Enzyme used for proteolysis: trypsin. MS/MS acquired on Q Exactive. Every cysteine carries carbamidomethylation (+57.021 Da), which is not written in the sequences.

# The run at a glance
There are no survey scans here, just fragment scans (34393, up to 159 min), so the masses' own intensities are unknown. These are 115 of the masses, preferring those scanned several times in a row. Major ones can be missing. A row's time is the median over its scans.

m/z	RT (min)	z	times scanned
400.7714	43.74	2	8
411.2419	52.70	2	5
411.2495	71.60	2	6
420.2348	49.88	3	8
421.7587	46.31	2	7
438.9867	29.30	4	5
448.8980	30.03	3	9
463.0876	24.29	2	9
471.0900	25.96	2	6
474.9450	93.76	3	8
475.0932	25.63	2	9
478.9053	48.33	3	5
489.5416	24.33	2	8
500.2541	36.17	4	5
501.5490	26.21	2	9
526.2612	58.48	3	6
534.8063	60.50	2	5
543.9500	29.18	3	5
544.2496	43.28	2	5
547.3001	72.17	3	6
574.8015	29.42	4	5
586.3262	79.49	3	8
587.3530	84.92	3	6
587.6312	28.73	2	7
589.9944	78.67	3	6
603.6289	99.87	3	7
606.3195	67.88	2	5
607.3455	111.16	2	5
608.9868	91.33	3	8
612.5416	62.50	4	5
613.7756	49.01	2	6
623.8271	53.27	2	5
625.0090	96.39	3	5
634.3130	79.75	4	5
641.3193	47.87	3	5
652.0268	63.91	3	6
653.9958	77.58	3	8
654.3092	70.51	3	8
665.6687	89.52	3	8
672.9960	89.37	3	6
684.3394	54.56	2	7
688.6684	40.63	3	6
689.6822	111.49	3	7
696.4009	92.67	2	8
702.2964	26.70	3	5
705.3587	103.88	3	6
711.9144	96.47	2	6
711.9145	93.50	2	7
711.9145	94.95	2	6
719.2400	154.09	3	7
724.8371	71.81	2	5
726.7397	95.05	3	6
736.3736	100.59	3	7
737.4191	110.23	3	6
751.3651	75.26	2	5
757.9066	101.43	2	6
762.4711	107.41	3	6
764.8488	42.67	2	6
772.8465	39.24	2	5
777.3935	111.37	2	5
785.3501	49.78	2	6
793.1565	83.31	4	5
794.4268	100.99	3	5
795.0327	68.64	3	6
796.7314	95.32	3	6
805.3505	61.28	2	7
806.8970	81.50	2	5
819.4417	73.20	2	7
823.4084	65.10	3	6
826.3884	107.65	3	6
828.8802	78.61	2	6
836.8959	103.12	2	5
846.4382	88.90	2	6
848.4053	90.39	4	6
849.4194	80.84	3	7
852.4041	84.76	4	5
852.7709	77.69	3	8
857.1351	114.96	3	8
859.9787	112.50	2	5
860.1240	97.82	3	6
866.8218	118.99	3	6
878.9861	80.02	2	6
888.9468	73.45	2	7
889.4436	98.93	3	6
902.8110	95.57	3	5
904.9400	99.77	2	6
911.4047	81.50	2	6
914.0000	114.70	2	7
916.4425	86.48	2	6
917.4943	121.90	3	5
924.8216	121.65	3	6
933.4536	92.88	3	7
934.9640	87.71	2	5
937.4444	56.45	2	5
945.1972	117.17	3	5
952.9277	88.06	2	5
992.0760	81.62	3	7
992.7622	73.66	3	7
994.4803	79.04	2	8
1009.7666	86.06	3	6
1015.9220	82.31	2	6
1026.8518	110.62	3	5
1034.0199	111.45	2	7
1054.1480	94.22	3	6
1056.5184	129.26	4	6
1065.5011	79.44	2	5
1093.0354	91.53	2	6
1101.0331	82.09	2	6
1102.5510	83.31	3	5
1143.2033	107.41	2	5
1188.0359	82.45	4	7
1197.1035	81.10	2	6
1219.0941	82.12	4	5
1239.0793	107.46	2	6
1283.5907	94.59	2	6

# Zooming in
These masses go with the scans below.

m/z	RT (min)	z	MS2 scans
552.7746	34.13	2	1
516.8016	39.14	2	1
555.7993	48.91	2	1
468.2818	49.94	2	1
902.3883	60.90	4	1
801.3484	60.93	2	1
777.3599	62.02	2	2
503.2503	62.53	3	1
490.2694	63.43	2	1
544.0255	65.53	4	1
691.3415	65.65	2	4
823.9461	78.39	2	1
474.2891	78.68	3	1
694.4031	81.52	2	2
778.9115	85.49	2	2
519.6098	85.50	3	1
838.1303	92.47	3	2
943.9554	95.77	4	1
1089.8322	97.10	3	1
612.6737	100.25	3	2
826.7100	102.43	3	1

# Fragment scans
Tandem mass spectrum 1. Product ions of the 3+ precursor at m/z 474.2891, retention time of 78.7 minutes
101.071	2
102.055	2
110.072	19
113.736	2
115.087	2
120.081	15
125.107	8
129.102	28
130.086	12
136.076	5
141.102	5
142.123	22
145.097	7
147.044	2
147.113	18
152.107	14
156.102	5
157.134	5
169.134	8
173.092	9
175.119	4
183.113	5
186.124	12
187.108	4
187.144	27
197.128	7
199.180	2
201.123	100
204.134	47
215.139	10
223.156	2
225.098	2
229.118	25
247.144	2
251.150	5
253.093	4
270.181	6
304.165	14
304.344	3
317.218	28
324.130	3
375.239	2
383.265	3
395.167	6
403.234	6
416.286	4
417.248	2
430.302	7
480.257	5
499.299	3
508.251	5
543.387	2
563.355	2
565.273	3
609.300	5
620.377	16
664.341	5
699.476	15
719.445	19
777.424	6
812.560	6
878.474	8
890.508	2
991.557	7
Candidate: TIRRHNNVLAVK (prob. 65%)
Peak labels:
| m/z | ion |
|---|---|
| 110.072 | imm(H) |
| 129.102 | y1-H2O |
| 130.086 | y1-NH3 |
| 147.113 | y1 |
| 186.124 | b3++ |
| 187.144 | a2 |
| 197.128 | b2-H2O |
| 215.139 | b2 |
| 317.218 | y3 |
| 383.265 | int. VLAV |
| 430.302 | y4 |
| 991.557 | b8 |
Another precursor seems to contribute: DIVGFVIGK [z=2] - y2 204.134, b2 229.118, y4 416.286, y5 563.355, y6 620.377, y7 719.445

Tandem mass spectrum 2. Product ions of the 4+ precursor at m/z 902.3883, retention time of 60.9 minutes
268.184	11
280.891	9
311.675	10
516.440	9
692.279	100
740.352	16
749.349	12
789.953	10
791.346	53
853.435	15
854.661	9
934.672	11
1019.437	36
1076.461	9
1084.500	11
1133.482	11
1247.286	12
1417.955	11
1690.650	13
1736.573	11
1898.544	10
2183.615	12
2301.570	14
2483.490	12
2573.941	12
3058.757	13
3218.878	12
Candidate: RIHDSMICAGLDQGGIDSCQGDSGGPMVCENGGR (prob. 90%)
Peak labels:
| m/z | ion |
|---|---|
| 692.279 | y6 |
| 740.352 | b6 |
| 749.349 | b13++ |
| 791.346 | y7 |
| 853.435 | b7 |
| 1019.437 | y9 |
| 1076.461 | y10 |
| 1084.500 | b9 |
| 1133.482 | y11 |

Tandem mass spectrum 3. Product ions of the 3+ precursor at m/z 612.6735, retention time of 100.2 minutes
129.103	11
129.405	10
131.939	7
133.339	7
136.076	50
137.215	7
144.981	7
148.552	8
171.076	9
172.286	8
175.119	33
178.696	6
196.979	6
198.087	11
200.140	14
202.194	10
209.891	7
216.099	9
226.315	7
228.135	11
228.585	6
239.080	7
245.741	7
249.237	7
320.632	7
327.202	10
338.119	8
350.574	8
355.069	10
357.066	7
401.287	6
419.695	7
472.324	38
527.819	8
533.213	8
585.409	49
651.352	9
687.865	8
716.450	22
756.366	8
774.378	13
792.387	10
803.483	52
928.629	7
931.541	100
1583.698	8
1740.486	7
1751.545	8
Candidate: QVVYSNTIQSMIAIIR (prob. 99%)
Peak labels:
| m/z | ion |
|---|---|
| 136.076 | imm(Y) |
| 175.119 | y1 |
| 198.087 | int. NT-H2O |
| 200.140 | a2 |
| 216.099 | int. NT |
| 228.135 | b2 |
| 327.202 | b3 |
| 401.287 | y3 |
| 472.324 | y4 |
| 585.409 | y5 |
| 716.450 | y6 |
| 774.378 | b7-H2O |
| 792.387 | b7 |
| 803.483 | y7 |
| 931.541 | y8 |

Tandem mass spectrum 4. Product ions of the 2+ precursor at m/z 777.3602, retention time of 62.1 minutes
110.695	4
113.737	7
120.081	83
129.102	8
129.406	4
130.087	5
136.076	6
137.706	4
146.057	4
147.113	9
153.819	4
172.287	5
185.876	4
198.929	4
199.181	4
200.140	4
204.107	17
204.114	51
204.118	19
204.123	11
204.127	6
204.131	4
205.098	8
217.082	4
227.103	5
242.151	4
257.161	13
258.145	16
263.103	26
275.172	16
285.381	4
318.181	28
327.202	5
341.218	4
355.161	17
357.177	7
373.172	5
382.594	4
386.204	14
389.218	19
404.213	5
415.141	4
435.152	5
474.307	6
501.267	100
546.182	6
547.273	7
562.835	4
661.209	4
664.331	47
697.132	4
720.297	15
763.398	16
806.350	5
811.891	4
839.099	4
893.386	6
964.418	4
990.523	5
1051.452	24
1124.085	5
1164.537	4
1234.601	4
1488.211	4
Candidate: GDFDENLVYPEQK (prob. 99%)
Peak labels:
| m/z | ion |
|---|---|
| 120.081 | imm(F) |
| 129.102 | y1-H2O |
| 130.087 | y1-NH3 |
| 136.076 | imm(Y) |
| 147.113 | y1 |
| 227.103 | int. PE |
| 257.161 | y2-H2O |
| 258.145 | y2-NH3 |
| 263.103 | int. DF |
| 275.172 | y2 |
| 327.202 | int. NLV |
| 355.161 | int. PEQ |
| 357.177 | int. ENL |
| 386.204 | y3-H2O |
| 404.213 | y3 |
| 435.152 | b4 |
| 501.267 | y4 |
| 546.182 | b5-H2O |
| 661.209 | b6-NH3 |
| 664.331 | y5 |
| 763.398 | y6 |
| 990.523 | y8 |
| 1234.601 | y10 |

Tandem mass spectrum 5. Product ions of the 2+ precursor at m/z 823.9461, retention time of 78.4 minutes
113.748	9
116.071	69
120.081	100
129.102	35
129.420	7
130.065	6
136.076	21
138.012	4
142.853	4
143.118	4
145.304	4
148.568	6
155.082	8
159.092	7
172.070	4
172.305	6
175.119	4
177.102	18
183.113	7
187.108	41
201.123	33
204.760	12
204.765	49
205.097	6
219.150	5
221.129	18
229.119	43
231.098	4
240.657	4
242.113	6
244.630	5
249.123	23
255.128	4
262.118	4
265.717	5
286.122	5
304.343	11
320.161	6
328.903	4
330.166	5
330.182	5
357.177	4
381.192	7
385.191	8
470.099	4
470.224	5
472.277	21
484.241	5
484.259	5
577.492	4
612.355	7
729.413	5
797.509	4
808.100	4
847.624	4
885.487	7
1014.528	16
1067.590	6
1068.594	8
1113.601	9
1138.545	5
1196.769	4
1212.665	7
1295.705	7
Candidate: VETGTLKPGMVVTFAP (prob. 99%)
Peak labels:
| m/z | ion |
|---|---|
| 116.071 | y1 |
| 120.081 | imm(F) |
| 155.082 | int. PG |
| 187.108 | y2 |
| 201.123 | a2 |
| 221.129 | int. TF-CO |
| 229.119 | b2 |
| 231.098 | int. ET |
| 249.123 | int. TF |
| 286.122 | int. PGM |
| 320.161 | int. TFA |
| 330.166 | b3 |
| 385.191 | int. PGMV |
| 470.224 | b5-H2O |
| 484.259 | int. PGMVV |
| 729.413 | b7 |
| 1014.528 | b10 |
| 1113.601 | b11 |
| 1212.665 | b12 |
| 1295.705 | b13-H2O |

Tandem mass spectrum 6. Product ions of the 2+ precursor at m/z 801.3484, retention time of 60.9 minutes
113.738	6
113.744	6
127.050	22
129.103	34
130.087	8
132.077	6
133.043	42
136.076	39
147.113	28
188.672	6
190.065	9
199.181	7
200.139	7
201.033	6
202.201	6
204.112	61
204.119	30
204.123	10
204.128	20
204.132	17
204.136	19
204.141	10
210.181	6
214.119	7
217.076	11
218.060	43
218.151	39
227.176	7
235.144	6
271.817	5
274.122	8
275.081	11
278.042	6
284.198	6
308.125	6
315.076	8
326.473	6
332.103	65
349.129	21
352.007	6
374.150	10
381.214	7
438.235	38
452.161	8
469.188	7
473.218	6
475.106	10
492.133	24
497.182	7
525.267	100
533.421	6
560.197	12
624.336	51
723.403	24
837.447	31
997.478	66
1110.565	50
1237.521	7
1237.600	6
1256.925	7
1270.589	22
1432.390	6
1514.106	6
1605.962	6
Candidate: CGNCLCNVVSGYAK (prob. 99%)
Peak labels:
| m/z | ion |
|---|---|
| 129.103 | y1-H2O |
| 130.087 | y1-NH3 |
| 133.043 | a1 |
| 136.076 | imm(Y) |
| 147.113 | y1 |
| 190.065 | a2 |
| 200.139 | y2-H2O |
| 214.119 | int. NV |
| 218.060 | b2 |
| 218.151 | y2 |
| 274.122 | int. CL |
| 275.081 | int. NC |
| 308.125 | int. SGY |
| 315.076 | b3-NH3 |
| 332.103 | b3 |
| 374.150 | int. CNV |
| 381.214 | y3 |
| 438.235 | y4 |
| 473.218 | int. CNVV |
| 475.106 | b4-NH3 |
| 492.133 | b4 |
| 525.267 | y5 |
| 624.336 | y6 |
| 723.403 | y7 |
| 837.447 | y8 |
| 997.478 | y9 |
| 1110.565 | y10 |
| 1270.589 | y11 |

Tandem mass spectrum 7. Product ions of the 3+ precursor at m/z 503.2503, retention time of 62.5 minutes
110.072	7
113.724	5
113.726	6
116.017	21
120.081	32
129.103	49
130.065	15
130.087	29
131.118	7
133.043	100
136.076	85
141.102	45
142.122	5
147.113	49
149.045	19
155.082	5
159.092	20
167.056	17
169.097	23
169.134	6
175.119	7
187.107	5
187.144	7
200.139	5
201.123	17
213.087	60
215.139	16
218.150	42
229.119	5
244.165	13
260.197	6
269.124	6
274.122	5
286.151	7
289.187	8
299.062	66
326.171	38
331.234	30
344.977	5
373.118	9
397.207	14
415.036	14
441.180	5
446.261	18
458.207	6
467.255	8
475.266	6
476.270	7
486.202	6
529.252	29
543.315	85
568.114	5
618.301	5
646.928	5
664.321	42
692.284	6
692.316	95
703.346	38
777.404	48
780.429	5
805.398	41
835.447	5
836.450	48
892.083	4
Candidate: ERWGYICPDIAK (prob. 99%)
Peak labels:
| m/z | ion |
|---|---|
| 129.103 | y1-H2O |
| 130.087 | y1-NH3 |
| 133.043 | imm(C(cam)) |
| 136.076 | imm(Y) |
| 147.113 | y1 |
| 159.092 | imm(W) |
| 200.139 | y2-H2O |
| 201.123 | y2-NH3 |
| 213.087 | int. PD |
| 218.150 | y2 |
| 229.119 | int. DI |
| 269.124 | b2-NH3 |
| 274.122 | int. IC |
| 286.151 | b2 |
| 326.171 | int. PDI |
| 331.234 | y3 |
| 373.118 | int. CPD |
| 397.207 | int. PDIA |
| 446.261 | y4 |
| 486.202 | int. ICPD |
| 529.252 | b4 |
| 543.315 | y5 |
| 664.321 | a5 |
| 692.316 | b5 |
| 703.346 | y6 |
| 777.404 | a6 |
| 805.398 | b6 |

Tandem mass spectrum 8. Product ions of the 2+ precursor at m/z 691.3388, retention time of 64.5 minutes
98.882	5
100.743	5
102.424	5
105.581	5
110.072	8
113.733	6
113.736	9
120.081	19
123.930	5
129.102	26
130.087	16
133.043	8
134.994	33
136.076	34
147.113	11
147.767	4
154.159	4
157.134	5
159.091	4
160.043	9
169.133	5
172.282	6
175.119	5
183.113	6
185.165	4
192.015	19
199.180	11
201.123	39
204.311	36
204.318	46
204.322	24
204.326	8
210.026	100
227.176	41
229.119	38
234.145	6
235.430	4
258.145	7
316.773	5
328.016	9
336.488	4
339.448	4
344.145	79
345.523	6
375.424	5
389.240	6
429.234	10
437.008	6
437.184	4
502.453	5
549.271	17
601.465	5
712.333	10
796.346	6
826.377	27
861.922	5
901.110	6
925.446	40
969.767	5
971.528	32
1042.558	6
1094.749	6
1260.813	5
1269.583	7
Candidate: LDDIVNYCLEK (prob. 99%)
Peak labels:
| m/z | ion |
|---|---|
| 129.102 | y1-H2O |
| 130.087 | y1-NH3 |
| 133.043 | imm(C(cam)) |
| 136.076 | imm(Y) |
| 147.113 | y1 |
| 201.123 | a2 |
| 229.119 | b2 |
| 258.145 | y2-H2O |
| 344.145 | b3 |
| 389.240 | y3 |
| 437.184 | int. YCL |
| 549.271 | y4 |
| 712.333 | y5 |
| 826.377 | y6 |
| 925.446 | y7 |

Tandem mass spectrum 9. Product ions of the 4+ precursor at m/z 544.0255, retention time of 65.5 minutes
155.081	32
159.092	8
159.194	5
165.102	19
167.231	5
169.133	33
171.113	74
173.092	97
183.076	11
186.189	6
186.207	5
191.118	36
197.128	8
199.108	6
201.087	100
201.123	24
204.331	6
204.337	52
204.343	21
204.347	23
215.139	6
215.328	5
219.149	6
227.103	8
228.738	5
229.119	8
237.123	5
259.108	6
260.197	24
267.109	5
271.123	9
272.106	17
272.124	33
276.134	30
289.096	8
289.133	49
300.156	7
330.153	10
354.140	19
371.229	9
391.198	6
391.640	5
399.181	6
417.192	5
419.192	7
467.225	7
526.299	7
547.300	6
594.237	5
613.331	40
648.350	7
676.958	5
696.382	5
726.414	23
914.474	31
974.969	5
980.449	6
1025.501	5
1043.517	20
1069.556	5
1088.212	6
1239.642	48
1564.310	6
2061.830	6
Candidate: VAEAFQCKPVEGMLSHELK (prob. 99%)
Peak labels:
| m/z | ion |
|---|---|
| 171.113 | b2 |
| 260.197 | y2 |
| 272.124 | int. AEA |
| 300.156 | b3 |
| 354.140 | int. SHE |
| 371.229 | y3-H2O |
| 417.192 | int. QCK |
| 419.192 | int. AEAF |
| 467.225 | int. LSHE |
| 526.299 | y4 |
| 613.331 | y5 |
| 726.414 | y6 |
| 914.474 | y8 |
| 1025.501 | y9-H2O |
| 1043.517 | y9 |
| 1239.642 | y11 |

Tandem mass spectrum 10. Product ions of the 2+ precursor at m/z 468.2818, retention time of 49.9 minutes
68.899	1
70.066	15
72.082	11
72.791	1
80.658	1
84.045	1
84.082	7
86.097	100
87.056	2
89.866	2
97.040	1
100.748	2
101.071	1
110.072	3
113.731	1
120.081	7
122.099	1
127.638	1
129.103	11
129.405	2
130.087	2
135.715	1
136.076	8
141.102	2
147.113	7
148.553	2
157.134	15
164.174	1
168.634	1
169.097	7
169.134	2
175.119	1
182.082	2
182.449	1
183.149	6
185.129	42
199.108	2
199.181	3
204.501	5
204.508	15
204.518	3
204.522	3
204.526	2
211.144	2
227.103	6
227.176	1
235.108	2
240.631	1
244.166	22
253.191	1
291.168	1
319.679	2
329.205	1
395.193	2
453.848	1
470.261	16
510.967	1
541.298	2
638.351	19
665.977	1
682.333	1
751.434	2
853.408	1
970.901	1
Candidate: IALPAPEPK (prob. 99%)
Peak labels:
| m/z | ion |
|---|---|
| 70.066 | imm(P) |
| 84.045 | imm(E-H2O) |
| 84.082 | imm(K-NH3) |
| 86.097 | imm(L/I) |
| 129.103 | y1-H2O |
| 130.087 | y1-NH3 |
| 141.102 | int. PA-CO |
| 147.113 | y1 |
| 157.134 | a2 |
| 169.097 | int. PA |
| 183.149 | int. LP-CO |
| 185.129 | b2 |
| 199.108 | int. PE-CO |
| 211.144 | int. LP |
| 227.103 | int. PE |
| 244.166 | y2 |
| 319.679 | y6++ |
| 395.193 | int. PAPE |
| 470.261 | y4 |
| 541.298 | y5 |
| 638.351 | y6 |
| 751.434 | y7 |

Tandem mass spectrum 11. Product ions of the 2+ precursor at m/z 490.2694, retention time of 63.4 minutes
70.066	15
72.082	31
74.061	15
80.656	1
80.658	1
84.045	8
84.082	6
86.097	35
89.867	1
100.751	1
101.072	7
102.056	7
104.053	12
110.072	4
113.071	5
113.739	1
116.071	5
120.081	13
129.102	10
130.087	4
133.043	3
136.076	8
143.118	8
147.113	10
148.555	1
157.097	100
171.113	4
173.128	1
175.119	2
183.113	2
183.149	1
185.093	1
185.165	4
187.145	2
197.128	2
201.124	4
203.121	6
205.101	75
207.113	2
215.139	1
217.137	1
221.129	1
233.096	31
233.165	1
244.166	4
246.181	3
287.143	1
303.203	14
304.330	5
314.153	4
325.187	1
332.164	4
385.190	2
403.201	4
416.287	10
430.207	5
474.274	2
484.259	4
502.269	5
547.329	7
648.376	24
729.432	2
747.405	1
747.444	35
Candidate: TMVTMLGVK (prob. 99%)
Peak labels:
| m/z | ion |
|---|---|
| 72.082 | imm(V) |
| 74.061 | a1 |
| 84.082 | imm(K-NH3) |
| 86.097 | imm(L/I) |
| 104.053 | imm(M) |
| 129.102 | y1-H2O |
| 130.087 | y1-NH3 |
| 143.118 | int. LG-CO |
| 147.113 | y1 |
| 157.097 | int. GV |
| 171.113 | int. LG |
| 173.128 | int. VT-CO |
| 183.113 | int. VT-H2O |
| 201.124 | int. VT |
| 205.101 | a2 |
| 233.096 | b2 |
| 246.181 | y2 |
| 303.203 | y3 |
| 314.153 | b3-H2O |
| 332.164 | b3 |
| 403.201 | int. TMLG |
| 416.287 | y4 |
| 547.329 | y5 |
| 648.376 | y6 |
| 729.432 | y7-H2O |
| 747.444 | y7 |

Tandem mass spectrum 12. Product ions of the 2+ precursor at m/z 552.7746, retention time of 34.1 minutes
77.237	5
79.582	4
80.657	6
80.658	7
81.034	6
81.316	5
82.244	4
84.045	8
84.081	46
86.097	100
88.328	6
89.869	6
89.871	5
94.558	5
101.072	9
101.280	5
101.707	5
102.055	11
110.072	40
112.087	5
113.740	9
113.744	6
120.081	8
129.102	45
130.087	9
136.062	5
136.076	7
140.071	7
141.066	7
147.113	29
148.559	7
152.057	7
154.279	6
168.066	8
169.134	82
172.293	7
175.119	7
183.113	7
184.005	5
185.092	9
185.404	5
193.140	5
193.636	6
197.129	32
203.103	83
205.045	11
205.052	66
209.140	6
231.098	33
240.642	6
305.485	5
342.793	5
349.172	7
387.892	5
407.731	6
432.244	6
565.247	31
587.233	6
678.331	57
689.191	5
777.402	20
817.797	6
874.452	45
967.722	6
Candidate: TEPVLSESDK (prob. 99%)
Peak labels:
| m/z | ion |
|---|---|
| 84.045 | imm(E-H2O) |
| 84.081 | imm(K-NH3) |
| 86.097 | imm(L/I) |
| 102.055 | imm(E) |
| 129.102 | y1-H2O |
| 130.087 | y1-NH3 |
| 147.113 | y1 |
| 169.134 | int. PV-CO |
| 197.129 | int. PV |
| 203.103 | a2 |
| 231.098 | b2 |
| 349.172 | y3 |
| 565.247 | y5 |
| 678.331 | y6 |
| 777.402 | y7 |
| 874.452 | y8 |

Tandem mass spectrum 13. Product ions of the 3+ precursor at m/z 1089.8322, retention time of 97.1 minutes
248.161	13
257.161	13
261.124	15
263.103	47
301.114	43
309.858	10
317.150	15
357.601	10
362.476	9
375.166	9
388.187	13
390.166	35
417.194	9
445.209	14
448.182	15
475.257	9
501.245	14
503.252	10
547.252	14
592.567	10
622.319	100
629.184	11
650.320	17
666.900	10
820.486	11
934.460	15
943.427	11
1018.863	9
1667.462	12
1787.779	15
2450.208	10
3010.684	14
Candidate: FDAGGVPYELFMYDTGHAFTNPTNPNYTK (prob. 60%)
Peak labels:
| m/z | ion |
|---|---|
| 248.161 | y2 |
| 263.103 | b2 |
| 301.114 | int. DAGG |
| 375.166 | int. PNY |
| 390.166 | int. PYE |
| 448.182 | b5 |
| 503.252 | int. PYEL |
| 547.252 | b6 |
| 622.319 | y5 |
| 650.320 | int. PYELF |
| 934.460 | y8 |

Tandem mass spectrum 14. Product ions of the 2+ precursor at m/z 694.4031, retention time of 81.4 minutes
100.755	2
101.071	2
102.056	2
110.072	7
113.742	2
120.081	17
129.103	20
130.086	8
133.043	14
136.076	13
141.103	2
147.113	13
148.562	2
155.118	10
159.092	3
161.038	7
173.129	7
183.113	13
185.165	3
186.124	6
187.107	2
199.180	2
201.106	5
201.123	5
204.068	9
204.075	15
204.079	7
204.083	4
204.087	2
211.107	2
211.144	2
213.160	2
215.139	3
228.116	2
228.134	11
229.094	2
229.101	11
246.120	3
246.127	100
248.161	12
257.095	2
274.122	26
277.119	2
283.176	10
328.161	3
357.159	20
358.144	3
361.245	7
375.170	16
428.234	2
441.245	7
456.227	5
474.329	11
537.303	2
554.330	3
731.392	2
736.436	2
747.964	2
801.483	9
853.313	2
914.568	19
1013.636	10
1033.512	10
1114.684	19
Candidate: CLTVLNNVLLTK (prob. 99%)
Peak labels:
| m/z | ion |
|---|---|
| 129.103 | y1-H2O |
| 130.086 | y1-NH3 |
| 133.043 | a1 |
| 147.113 | y1 |
| 173.129 | int. TV-CO |
| 183.113 | int. TV-H2O |
| 185.165 | int. VL-CO |
| 201.123 | int. TV |
| 213.160 | int. VL |
| 215.139 | int. LT |
| 228.134 | int. LN |
| 229.094 | int. NN |
| 246.127 | a2 |
| 248.161 | y2 |
| 274.122 | b2 |
| 328.161 | int. NNV |
| 357.159 | b3-H2O |
| 361.245 | y3 |
| 375.170 | b3 |
| 441.245 | int. VLNN |
| 456.227 | b4-H2O |
| 474.329 | y4 |
| 801.483 | y7 |
| 914.568 | y8 |
| 1013.636 | y9 |
| 1114.684 | y10 |

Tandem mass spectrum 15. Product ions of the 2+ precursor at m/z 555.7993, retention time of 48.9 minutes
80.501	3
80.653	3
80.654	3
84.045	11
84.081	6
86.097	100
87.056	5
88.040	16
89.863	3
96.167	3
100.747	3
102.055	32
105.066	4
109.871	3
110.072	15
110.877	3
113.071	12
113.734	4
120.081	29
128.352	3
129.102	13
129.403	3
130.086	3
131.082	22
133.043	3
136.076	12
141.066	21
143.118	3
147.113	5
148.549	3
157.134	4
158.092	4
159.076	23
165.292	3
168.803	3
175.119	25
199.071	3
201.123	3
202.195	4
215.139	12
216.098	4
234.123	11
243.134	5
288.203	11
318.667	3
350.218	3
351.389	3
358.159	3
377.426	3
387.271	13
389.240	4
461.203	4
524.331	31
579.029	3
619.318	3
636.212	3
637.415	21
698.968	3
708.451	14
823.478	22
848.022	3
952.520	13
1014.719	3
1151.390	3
Candidate: GTEDALHVLR (prob. 99%)
Peak labels:
| m/z | ion |
|---|---|
| 84.045 | imm(E-H2O) |
| 86.097 | imm(L/I) |
| 88.040 | imm(D) |
| 102.055 | imm(E) |
| 110.072 | imm(H) |
| 131.082 | a2 |
| 141.066 | b2-H2O |
| 158.092 | y1-NH3 |
| 159.076 | b2 |
| 175.119 | y1 |
| 288.203 | y2 |
| 350.218 | int. LHV |
| 387.271 | y3 |
| 524.331 | y4 |
| 637.415 | y5 |
| 708.451 | y6 |
| 823.478 | y7 |
| 952.520 | y8 |

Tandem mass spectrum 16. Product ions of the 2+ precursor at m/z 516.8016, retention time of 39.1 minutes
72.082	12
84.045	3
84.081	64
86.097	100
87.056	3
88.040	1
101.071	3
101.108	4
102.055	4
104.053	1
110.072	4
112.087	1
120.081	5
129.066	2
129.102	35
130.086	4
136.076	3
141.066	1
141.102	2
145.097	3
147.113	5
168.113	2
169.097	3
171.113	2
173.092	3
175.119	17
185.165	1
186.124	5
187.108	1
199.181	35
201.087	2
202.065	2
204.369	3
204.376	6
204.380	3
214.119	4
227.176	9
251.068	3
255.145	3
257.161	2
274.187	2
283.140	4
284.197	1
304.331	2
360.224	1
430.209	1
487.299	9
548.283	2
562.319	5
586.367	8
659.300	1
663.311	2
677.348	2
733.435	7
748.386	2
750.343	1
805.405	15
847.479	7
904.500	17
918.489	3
Candidate: KGNFVNVVR (prob. 99%)
Peak labels:
| m/z | ion |
|---|---|
| 72.082 | imm(V) |
| 84.081 | imm(K-NH3) |
| 87.056 | imm(N) |
| 101.108 | a1 |
| 112.087 | imm(R-NH3) |
| 120.081 | imm(F) |
| 168.113 | b2-H2O |
| 169.097 | b2-NH3 |
| 175.119 | y1 |
| 186.124 | b2 |
| 257.161 | y2-NH3 |
| 274.187 | y2 |
| 283.140 | b3-NH3 |
| 430.209 | b4-NH3 |
| 487.299 | y4 |
| 586.367 | y5 |
| 733.435 | y6 |
| 847.479 | y7 |
| 904.500 | y8 |

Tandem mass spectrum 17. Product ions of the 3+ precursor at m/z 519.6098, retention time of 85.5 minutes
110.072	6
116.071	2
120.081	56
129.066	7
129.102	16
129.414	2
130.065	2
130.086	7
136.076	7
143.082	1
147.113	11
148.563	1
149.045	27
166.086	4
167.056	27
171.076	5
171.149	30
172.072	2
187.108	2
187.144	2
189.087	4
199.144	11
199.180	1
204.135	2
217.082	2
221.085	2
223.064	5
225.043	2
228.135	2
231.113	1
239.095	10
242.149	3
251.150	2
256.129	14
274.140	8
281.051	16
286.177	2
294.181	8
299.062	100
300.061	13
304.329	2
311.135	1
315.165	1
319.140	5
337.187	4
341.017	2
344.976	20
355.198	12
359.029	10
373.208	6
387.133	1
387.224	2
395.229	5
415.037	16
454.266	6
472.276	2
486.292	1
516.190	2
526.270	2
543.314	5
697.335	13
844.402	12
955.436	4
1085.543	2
Candidate: VVSSVLQFGNMTFK (prob. 99%)
Peak labels:
| m/z | ion |
|---|---|
| 120.081 | imm(F) |
| 129.102 | y1-H2O |
| 130.086 | y1-NH3 |
| 147.113 | y1 |
| 171.149 | a2 |
| 199.144 | b2 |
| 256.129 | int. VSS-H2O |
| 274.140 | int. VSS |
| 286.177 | b3 |
| 294.181 | y2 |
| 319.140 | int. FGN |
| 355.198 | b4-H2O |
| 373.208 | b4 |
| 387.224 | int. SSVL |
| 395.229 | y3 |
| 454.266 | b5-H2O |
| 472.276 | b5 |
| 526.270 | y4 |
| 697.335 | y6 |
| 844.402 | y7 |
| 955.436 | y8-NH3 |
| 1085.543 | y9 |

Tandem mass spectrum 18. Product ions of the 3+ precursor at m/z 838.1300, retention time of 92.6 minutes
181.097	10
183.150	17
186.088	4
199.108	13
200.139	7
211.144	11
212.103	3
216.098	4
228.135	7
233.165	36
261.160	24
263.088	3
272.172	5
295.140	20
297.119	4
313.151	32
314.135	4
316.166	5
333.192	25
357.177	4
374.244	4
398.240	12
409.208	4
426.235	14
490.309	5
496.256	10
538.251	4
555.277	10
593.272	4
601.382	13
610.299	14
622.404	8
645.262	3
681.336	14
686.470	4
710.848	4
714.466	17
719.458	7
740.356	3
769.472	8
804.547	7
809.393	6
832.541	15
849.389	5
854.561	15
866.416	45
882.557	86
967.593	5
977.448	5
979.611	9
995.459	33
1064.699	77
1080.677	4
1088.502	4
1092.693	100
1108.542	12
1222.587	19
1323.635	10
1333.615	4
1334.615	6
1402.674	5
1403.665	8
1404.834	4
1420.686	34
Candidate: LFLARLPAPIPTNLEGQANYWK (prob. 99%)
Peak labels:
| m/z | ion |
|---|---|
| 181.097 | int. PT-H2O |
| 183.150 | int. LP-CO |
| 186.088 | int. GQ |
| 199.108 | int. PT |
| 200.139 | int. NL-CO |
| 211.144 | int. LP |
| 216.098 | int. TN |
| 228.135 | int. NL |
| 233.165 | a2 |
| 261.160 | b2 |
| 295.140 | int. PTN-H2O |
| 313.151 | int. PTN |
| 316.166 | y2-NH3 |
| 333.192 | y2 |
| 357.177 | int. NLE |
| 374.244 | b3 |
| 426.235 | int. IPTN |
| 490.309 | b9++ |
| 496.256 | y3 |
| 555.277 | int. PTNLE |
| 593.272 | y4-NH3 |
| 601.382 | b5 |
| 610.299 | y4 |
| 681.336 | y5 |
| 686.470 | a6 |
| 710.848 | y12++ |
| 714.466 | b6 |
| 809.393 | y6 |
| 849.389 | y7-NH3 |
| 854.561 | a8 |
| 866.416 | y7 |
| 882.557 | b8 |
| 977.448 | y8-H2O |
| 979.611 | b9 |
| 995.459 | y8 |
| 1064.699 | a10 |
| 1092.693 | b10 |
| 1108.542 | y9 |
| 1222.587 | y10 |
| 1323.635 | y11 |
| 1402.674 | y12-H2O |
| 1403.665 | y12-NH3 |
| 1404.834 | b13 |
| 1420.686 | y12 |

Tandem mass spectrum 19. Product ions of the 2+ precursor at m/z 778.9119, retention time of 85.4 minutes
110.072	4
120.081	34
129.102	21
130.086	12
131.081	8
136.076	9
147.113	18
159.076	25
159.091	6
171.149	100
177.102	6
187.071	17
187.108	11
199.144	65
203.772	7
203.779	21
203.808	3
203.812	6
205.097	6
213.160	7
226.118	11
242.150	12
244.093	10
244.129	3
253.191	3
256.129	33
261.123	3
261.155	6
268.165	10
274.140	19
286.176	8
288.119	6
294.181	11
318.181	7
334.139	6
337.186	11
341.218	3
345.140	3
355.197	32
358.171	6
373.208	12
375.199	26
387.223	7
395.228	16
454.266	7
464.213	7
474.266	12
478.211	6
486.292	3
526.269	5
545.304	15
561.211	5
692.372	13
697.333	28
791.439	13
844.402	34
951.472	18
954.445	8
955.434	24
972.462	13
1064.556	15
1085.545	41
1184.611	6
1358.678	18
The same neutral mass as scan 17, at another charge and at about the same time. The peaks in common include scan 17's b4, y1, y2, y3, y4, y6, y7 and y9.
Candidate: VVSSVLQFGNMTFK (prob. 99%)
Peak labels:
| m/z | ion |
|---|---|
| 120.081 | imm(F) |
| 129.102 | y1-H2O |
| 130.086 | y1-NH3 |
| 147.113 | y1 |
| 171.149 | a2 |
| 177.102 | int. FG-CO |
| 187.108 | int. VS |
| 199.144 | b2 |
| 205.097 | int. FG |
| 213.160 | int. VL |
| 242.150 | int. LQ |
| 256.129 | int. VSS-H2O |
| 268.165 | b3-H2O |
| 274.140 | int. VSS |
| 286.176 | b3 |
| 294.181 | y2 |
| 341.218 | int. VLQ |
| 355.197 | b4-H2O |
| 373.208 | b4 |
| 387.223 | int. SSVL |
| 395.228 | y3 |
| 454.266 | b5-H2O |
| 526.269 | y4 |
| 697.333 | y6 |
| 844.402 | y7 |
| 954.445 | y8-H2O |
| 955.434 | y8-NH3 |
| 972.462 | y8 |
| 1085.545 | y9 |
| 1184.611 | y10 |
| 1358.678 | y12 |

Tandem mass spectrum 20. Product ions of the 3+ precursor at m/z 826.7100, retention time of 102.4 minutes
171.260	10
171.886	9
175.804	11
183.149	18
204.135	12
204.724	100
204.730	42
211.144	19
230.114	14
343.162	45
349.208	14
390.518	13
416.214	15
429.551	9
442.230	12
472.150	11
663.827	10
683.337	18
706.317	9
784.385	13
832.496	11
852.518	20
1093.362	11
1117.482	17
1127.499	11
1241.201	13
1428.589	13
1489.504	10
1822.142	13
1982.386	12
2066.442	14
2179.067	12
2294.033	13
Candidate: TQMNDLMDGLIQDMSTGNYTTK isolated at M+1 (prob. 60%)
Peak labels:
| m/z | ion |
|---|---|
| 230.114 | b2 |
| 349.208 | y3 |
| 683.337 | y6 |
| 784.385 | y7 |
| 1117.482 | y10 |

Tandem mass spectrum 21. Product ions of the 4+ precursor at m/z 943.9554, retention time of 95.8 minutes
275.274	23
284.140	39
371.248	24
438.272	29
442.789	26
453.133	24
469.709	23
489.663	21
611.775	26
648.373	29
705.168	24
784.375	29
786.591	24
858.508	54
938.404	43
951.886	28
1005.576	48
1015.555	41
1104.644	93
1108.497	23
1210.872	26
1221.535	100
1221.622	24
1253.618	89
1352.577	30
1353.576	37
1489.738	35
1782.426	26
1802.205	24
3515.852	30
Candidate: CVDVHPTEPWMLASLYNGNVHVWNYDSQTLVK (prob. 60%)
Peak labels:
| m/z | ion |
|---|---|
| 469.709 | b8++ |
| 938.404 | b8 |
| 1221.535 | b10 |
| 1253.618 | y10 |
| 1352.577 | b11 |
| 1353.576 | b11 M+1 |
| 1489.738 | y12 |

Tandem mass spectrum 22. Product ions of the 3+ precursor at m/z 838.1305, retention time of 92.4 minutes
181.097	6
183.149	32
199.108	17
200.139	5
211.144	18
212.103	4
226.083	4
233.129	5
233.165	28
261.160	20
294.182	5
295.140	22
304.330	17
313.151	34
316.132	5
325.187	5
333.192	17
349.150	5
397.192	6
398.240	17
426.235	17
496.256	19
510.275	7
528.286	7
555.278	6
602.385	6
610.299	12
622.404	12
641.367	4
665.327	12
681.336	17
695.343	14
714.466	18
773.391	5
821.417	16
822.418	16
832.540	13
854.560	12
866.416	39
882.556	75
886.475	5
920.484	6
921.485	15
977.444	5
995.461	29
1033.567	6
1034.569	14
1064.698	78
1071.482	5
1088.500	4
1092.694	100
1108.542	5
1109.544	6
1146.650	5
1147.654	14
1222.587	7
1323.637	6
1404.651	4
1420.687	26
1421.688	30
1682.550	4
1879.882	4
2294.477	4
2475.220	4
Same precursor as scan 18 and at about the same time. The peaks in common include scan 18's y4, y5, y7, y8, y9, y10, y11 and y12.
Candidate: LFLARLPAPIPTNLEGQANYWK (prob. 99%)
Peak labels:
| m/z | ion |
|---|---|
| 181.097 | int. PT-H2O |
| 183.149 | int. LP-CO |
| 199.108 | int. PT |
| 211.144 | int. LP |
| 233.165 | a2 |
| 261.160 | b2 |
| 295.140 | int. PTN-H2O |
| 313.151 | int. PTN |
| 333.192 | y2 |
| 349.150 | int. ANY |
| 426.235 | int. IPTN |
| 496.256 | y3 |
| 555.278 | int. PTNLE |
| 610.299 | y4 |
| 681.336 | y5 |
| 714.466 | b6 |
| 854.560 | a8 |
| 866.416 | y7 |
| 882.556 | b8 |
| 977.444 | y8-H2O |
| 995.461 | y8 |
| 1064.698 | a10 |
| 1092.694 | b10 |
| 1108.542 | y9 |
| 1109.544 | y9 M+1 |
| 1222.587 | y10 |
| 1323.637 | y11 |
| 1420.687 | y12 |
| 1421.688 | y12 M+1 |

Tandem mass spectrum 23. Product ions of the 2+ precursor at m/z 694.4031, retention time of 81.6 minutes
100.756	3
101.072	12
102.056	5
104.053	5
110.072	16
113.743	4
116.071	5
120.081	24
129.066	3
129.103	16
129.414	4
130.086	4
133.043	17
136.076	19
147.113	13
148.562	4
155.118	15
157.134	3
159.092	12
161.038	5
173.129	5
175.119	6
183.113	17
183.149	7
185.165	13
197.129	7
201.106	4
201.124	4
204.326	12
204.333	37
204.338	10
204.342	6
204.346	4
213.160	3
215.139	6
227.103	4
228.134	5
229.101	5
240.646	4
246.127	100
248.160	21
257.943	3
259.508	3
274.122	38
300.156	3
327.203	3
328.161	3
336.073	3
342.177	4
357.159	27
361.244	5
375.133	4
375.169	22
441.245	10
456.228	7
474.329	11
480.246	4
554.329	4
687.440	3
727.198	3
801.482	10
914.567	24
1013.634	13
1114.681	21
Same precursor as scan 14 and at about the same time. Shared peaks include scan 14's y1, y2, y3, y4, y7, y8, y9 and y10.
Candidate: CLTVLNNVLLTK (prob. 99%)
Peak labels:
| m/z | ion |
|---|---|
| 129.103 | y1-H2O |
| 130.086 | y1-NH3 |
| 133.043 | a1 |
| 147.113 | y1 |
| 173.129 | int. TV-CO |
| 183.113 | int. TV-H2O |
| 185.165 | int. VL-CO |
| 197.129 | int. LT-H2O |
| 201.124 | int. TV |
| 213.160 | int. VL |
| 215.139 | int. LT |
| 228.134 | int. LN |
| 246.127 | a2 |
| 248.160 | y2 |
| 274.122 | b2 |
| 327.203 | int. VLN |
| 328.161 | int. NNV |
| 342.177 | int. LNN |
| 357.159 | b3-H2O |
| 361.244 | y3 |
| 375.169 | b3 |
| 441.245 | int. VLNN |
| 456.228 | b4-H2O |
| 474.329 | y4 |
| 687.440 | y6 |
| 801.482 | y7 |
| 914.567 | y8 |
| 1013.634 | y9 |
| 1114.681 | y10 |

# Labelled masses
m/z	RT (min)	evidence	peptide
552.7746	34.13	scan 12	TEPVLSESDK
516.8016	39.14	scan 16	KGNFVNVVR
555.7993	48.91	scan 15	GTEDALHVLR
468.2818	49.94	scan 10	IALPAPEPK
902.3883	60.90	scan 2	RIHDSMICAGLDQGGIDSCQGDSGGPMVCENGGR
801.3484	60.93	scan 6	CGNCLCNVVSGYAK
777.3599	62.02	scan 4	GDFDENLVYPEQK
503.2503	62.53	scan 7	ERWGYICPDIAK
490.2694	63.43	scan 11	TMVTMLGVK
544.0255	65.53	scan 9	VAEAFQCKPVEGMLSHELK
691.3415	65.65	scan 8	LDDIVNYCLEK
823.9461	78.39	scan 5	VETGTLKPGMVVTFAP
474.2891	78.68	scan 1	TIRRHNNVLAVK (uncertain)
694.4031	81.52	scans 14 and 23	CLTVLNNVLLTK
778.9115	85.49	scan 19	VVSSVLQFGNMTFK
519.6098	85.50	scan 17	VVSSVLQFGNMTFK
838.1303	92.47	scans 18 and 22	LFLARLPAPIPTNLEGQANYWK
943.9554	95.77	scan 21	CVDVHPTEPWMLASLYNGNVHVWNYDSQTLVK (uncertain)
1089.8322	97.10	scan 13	FDAGGVPYELFMYDTGHAFTNPTNPNYTK (uncertain)
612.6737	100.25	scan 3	QVVYSNTIQSMIAIIR
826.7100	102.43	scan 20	TQMNDLMDGLIQDMSTGNYTTK isolated at M+1 (uncertain)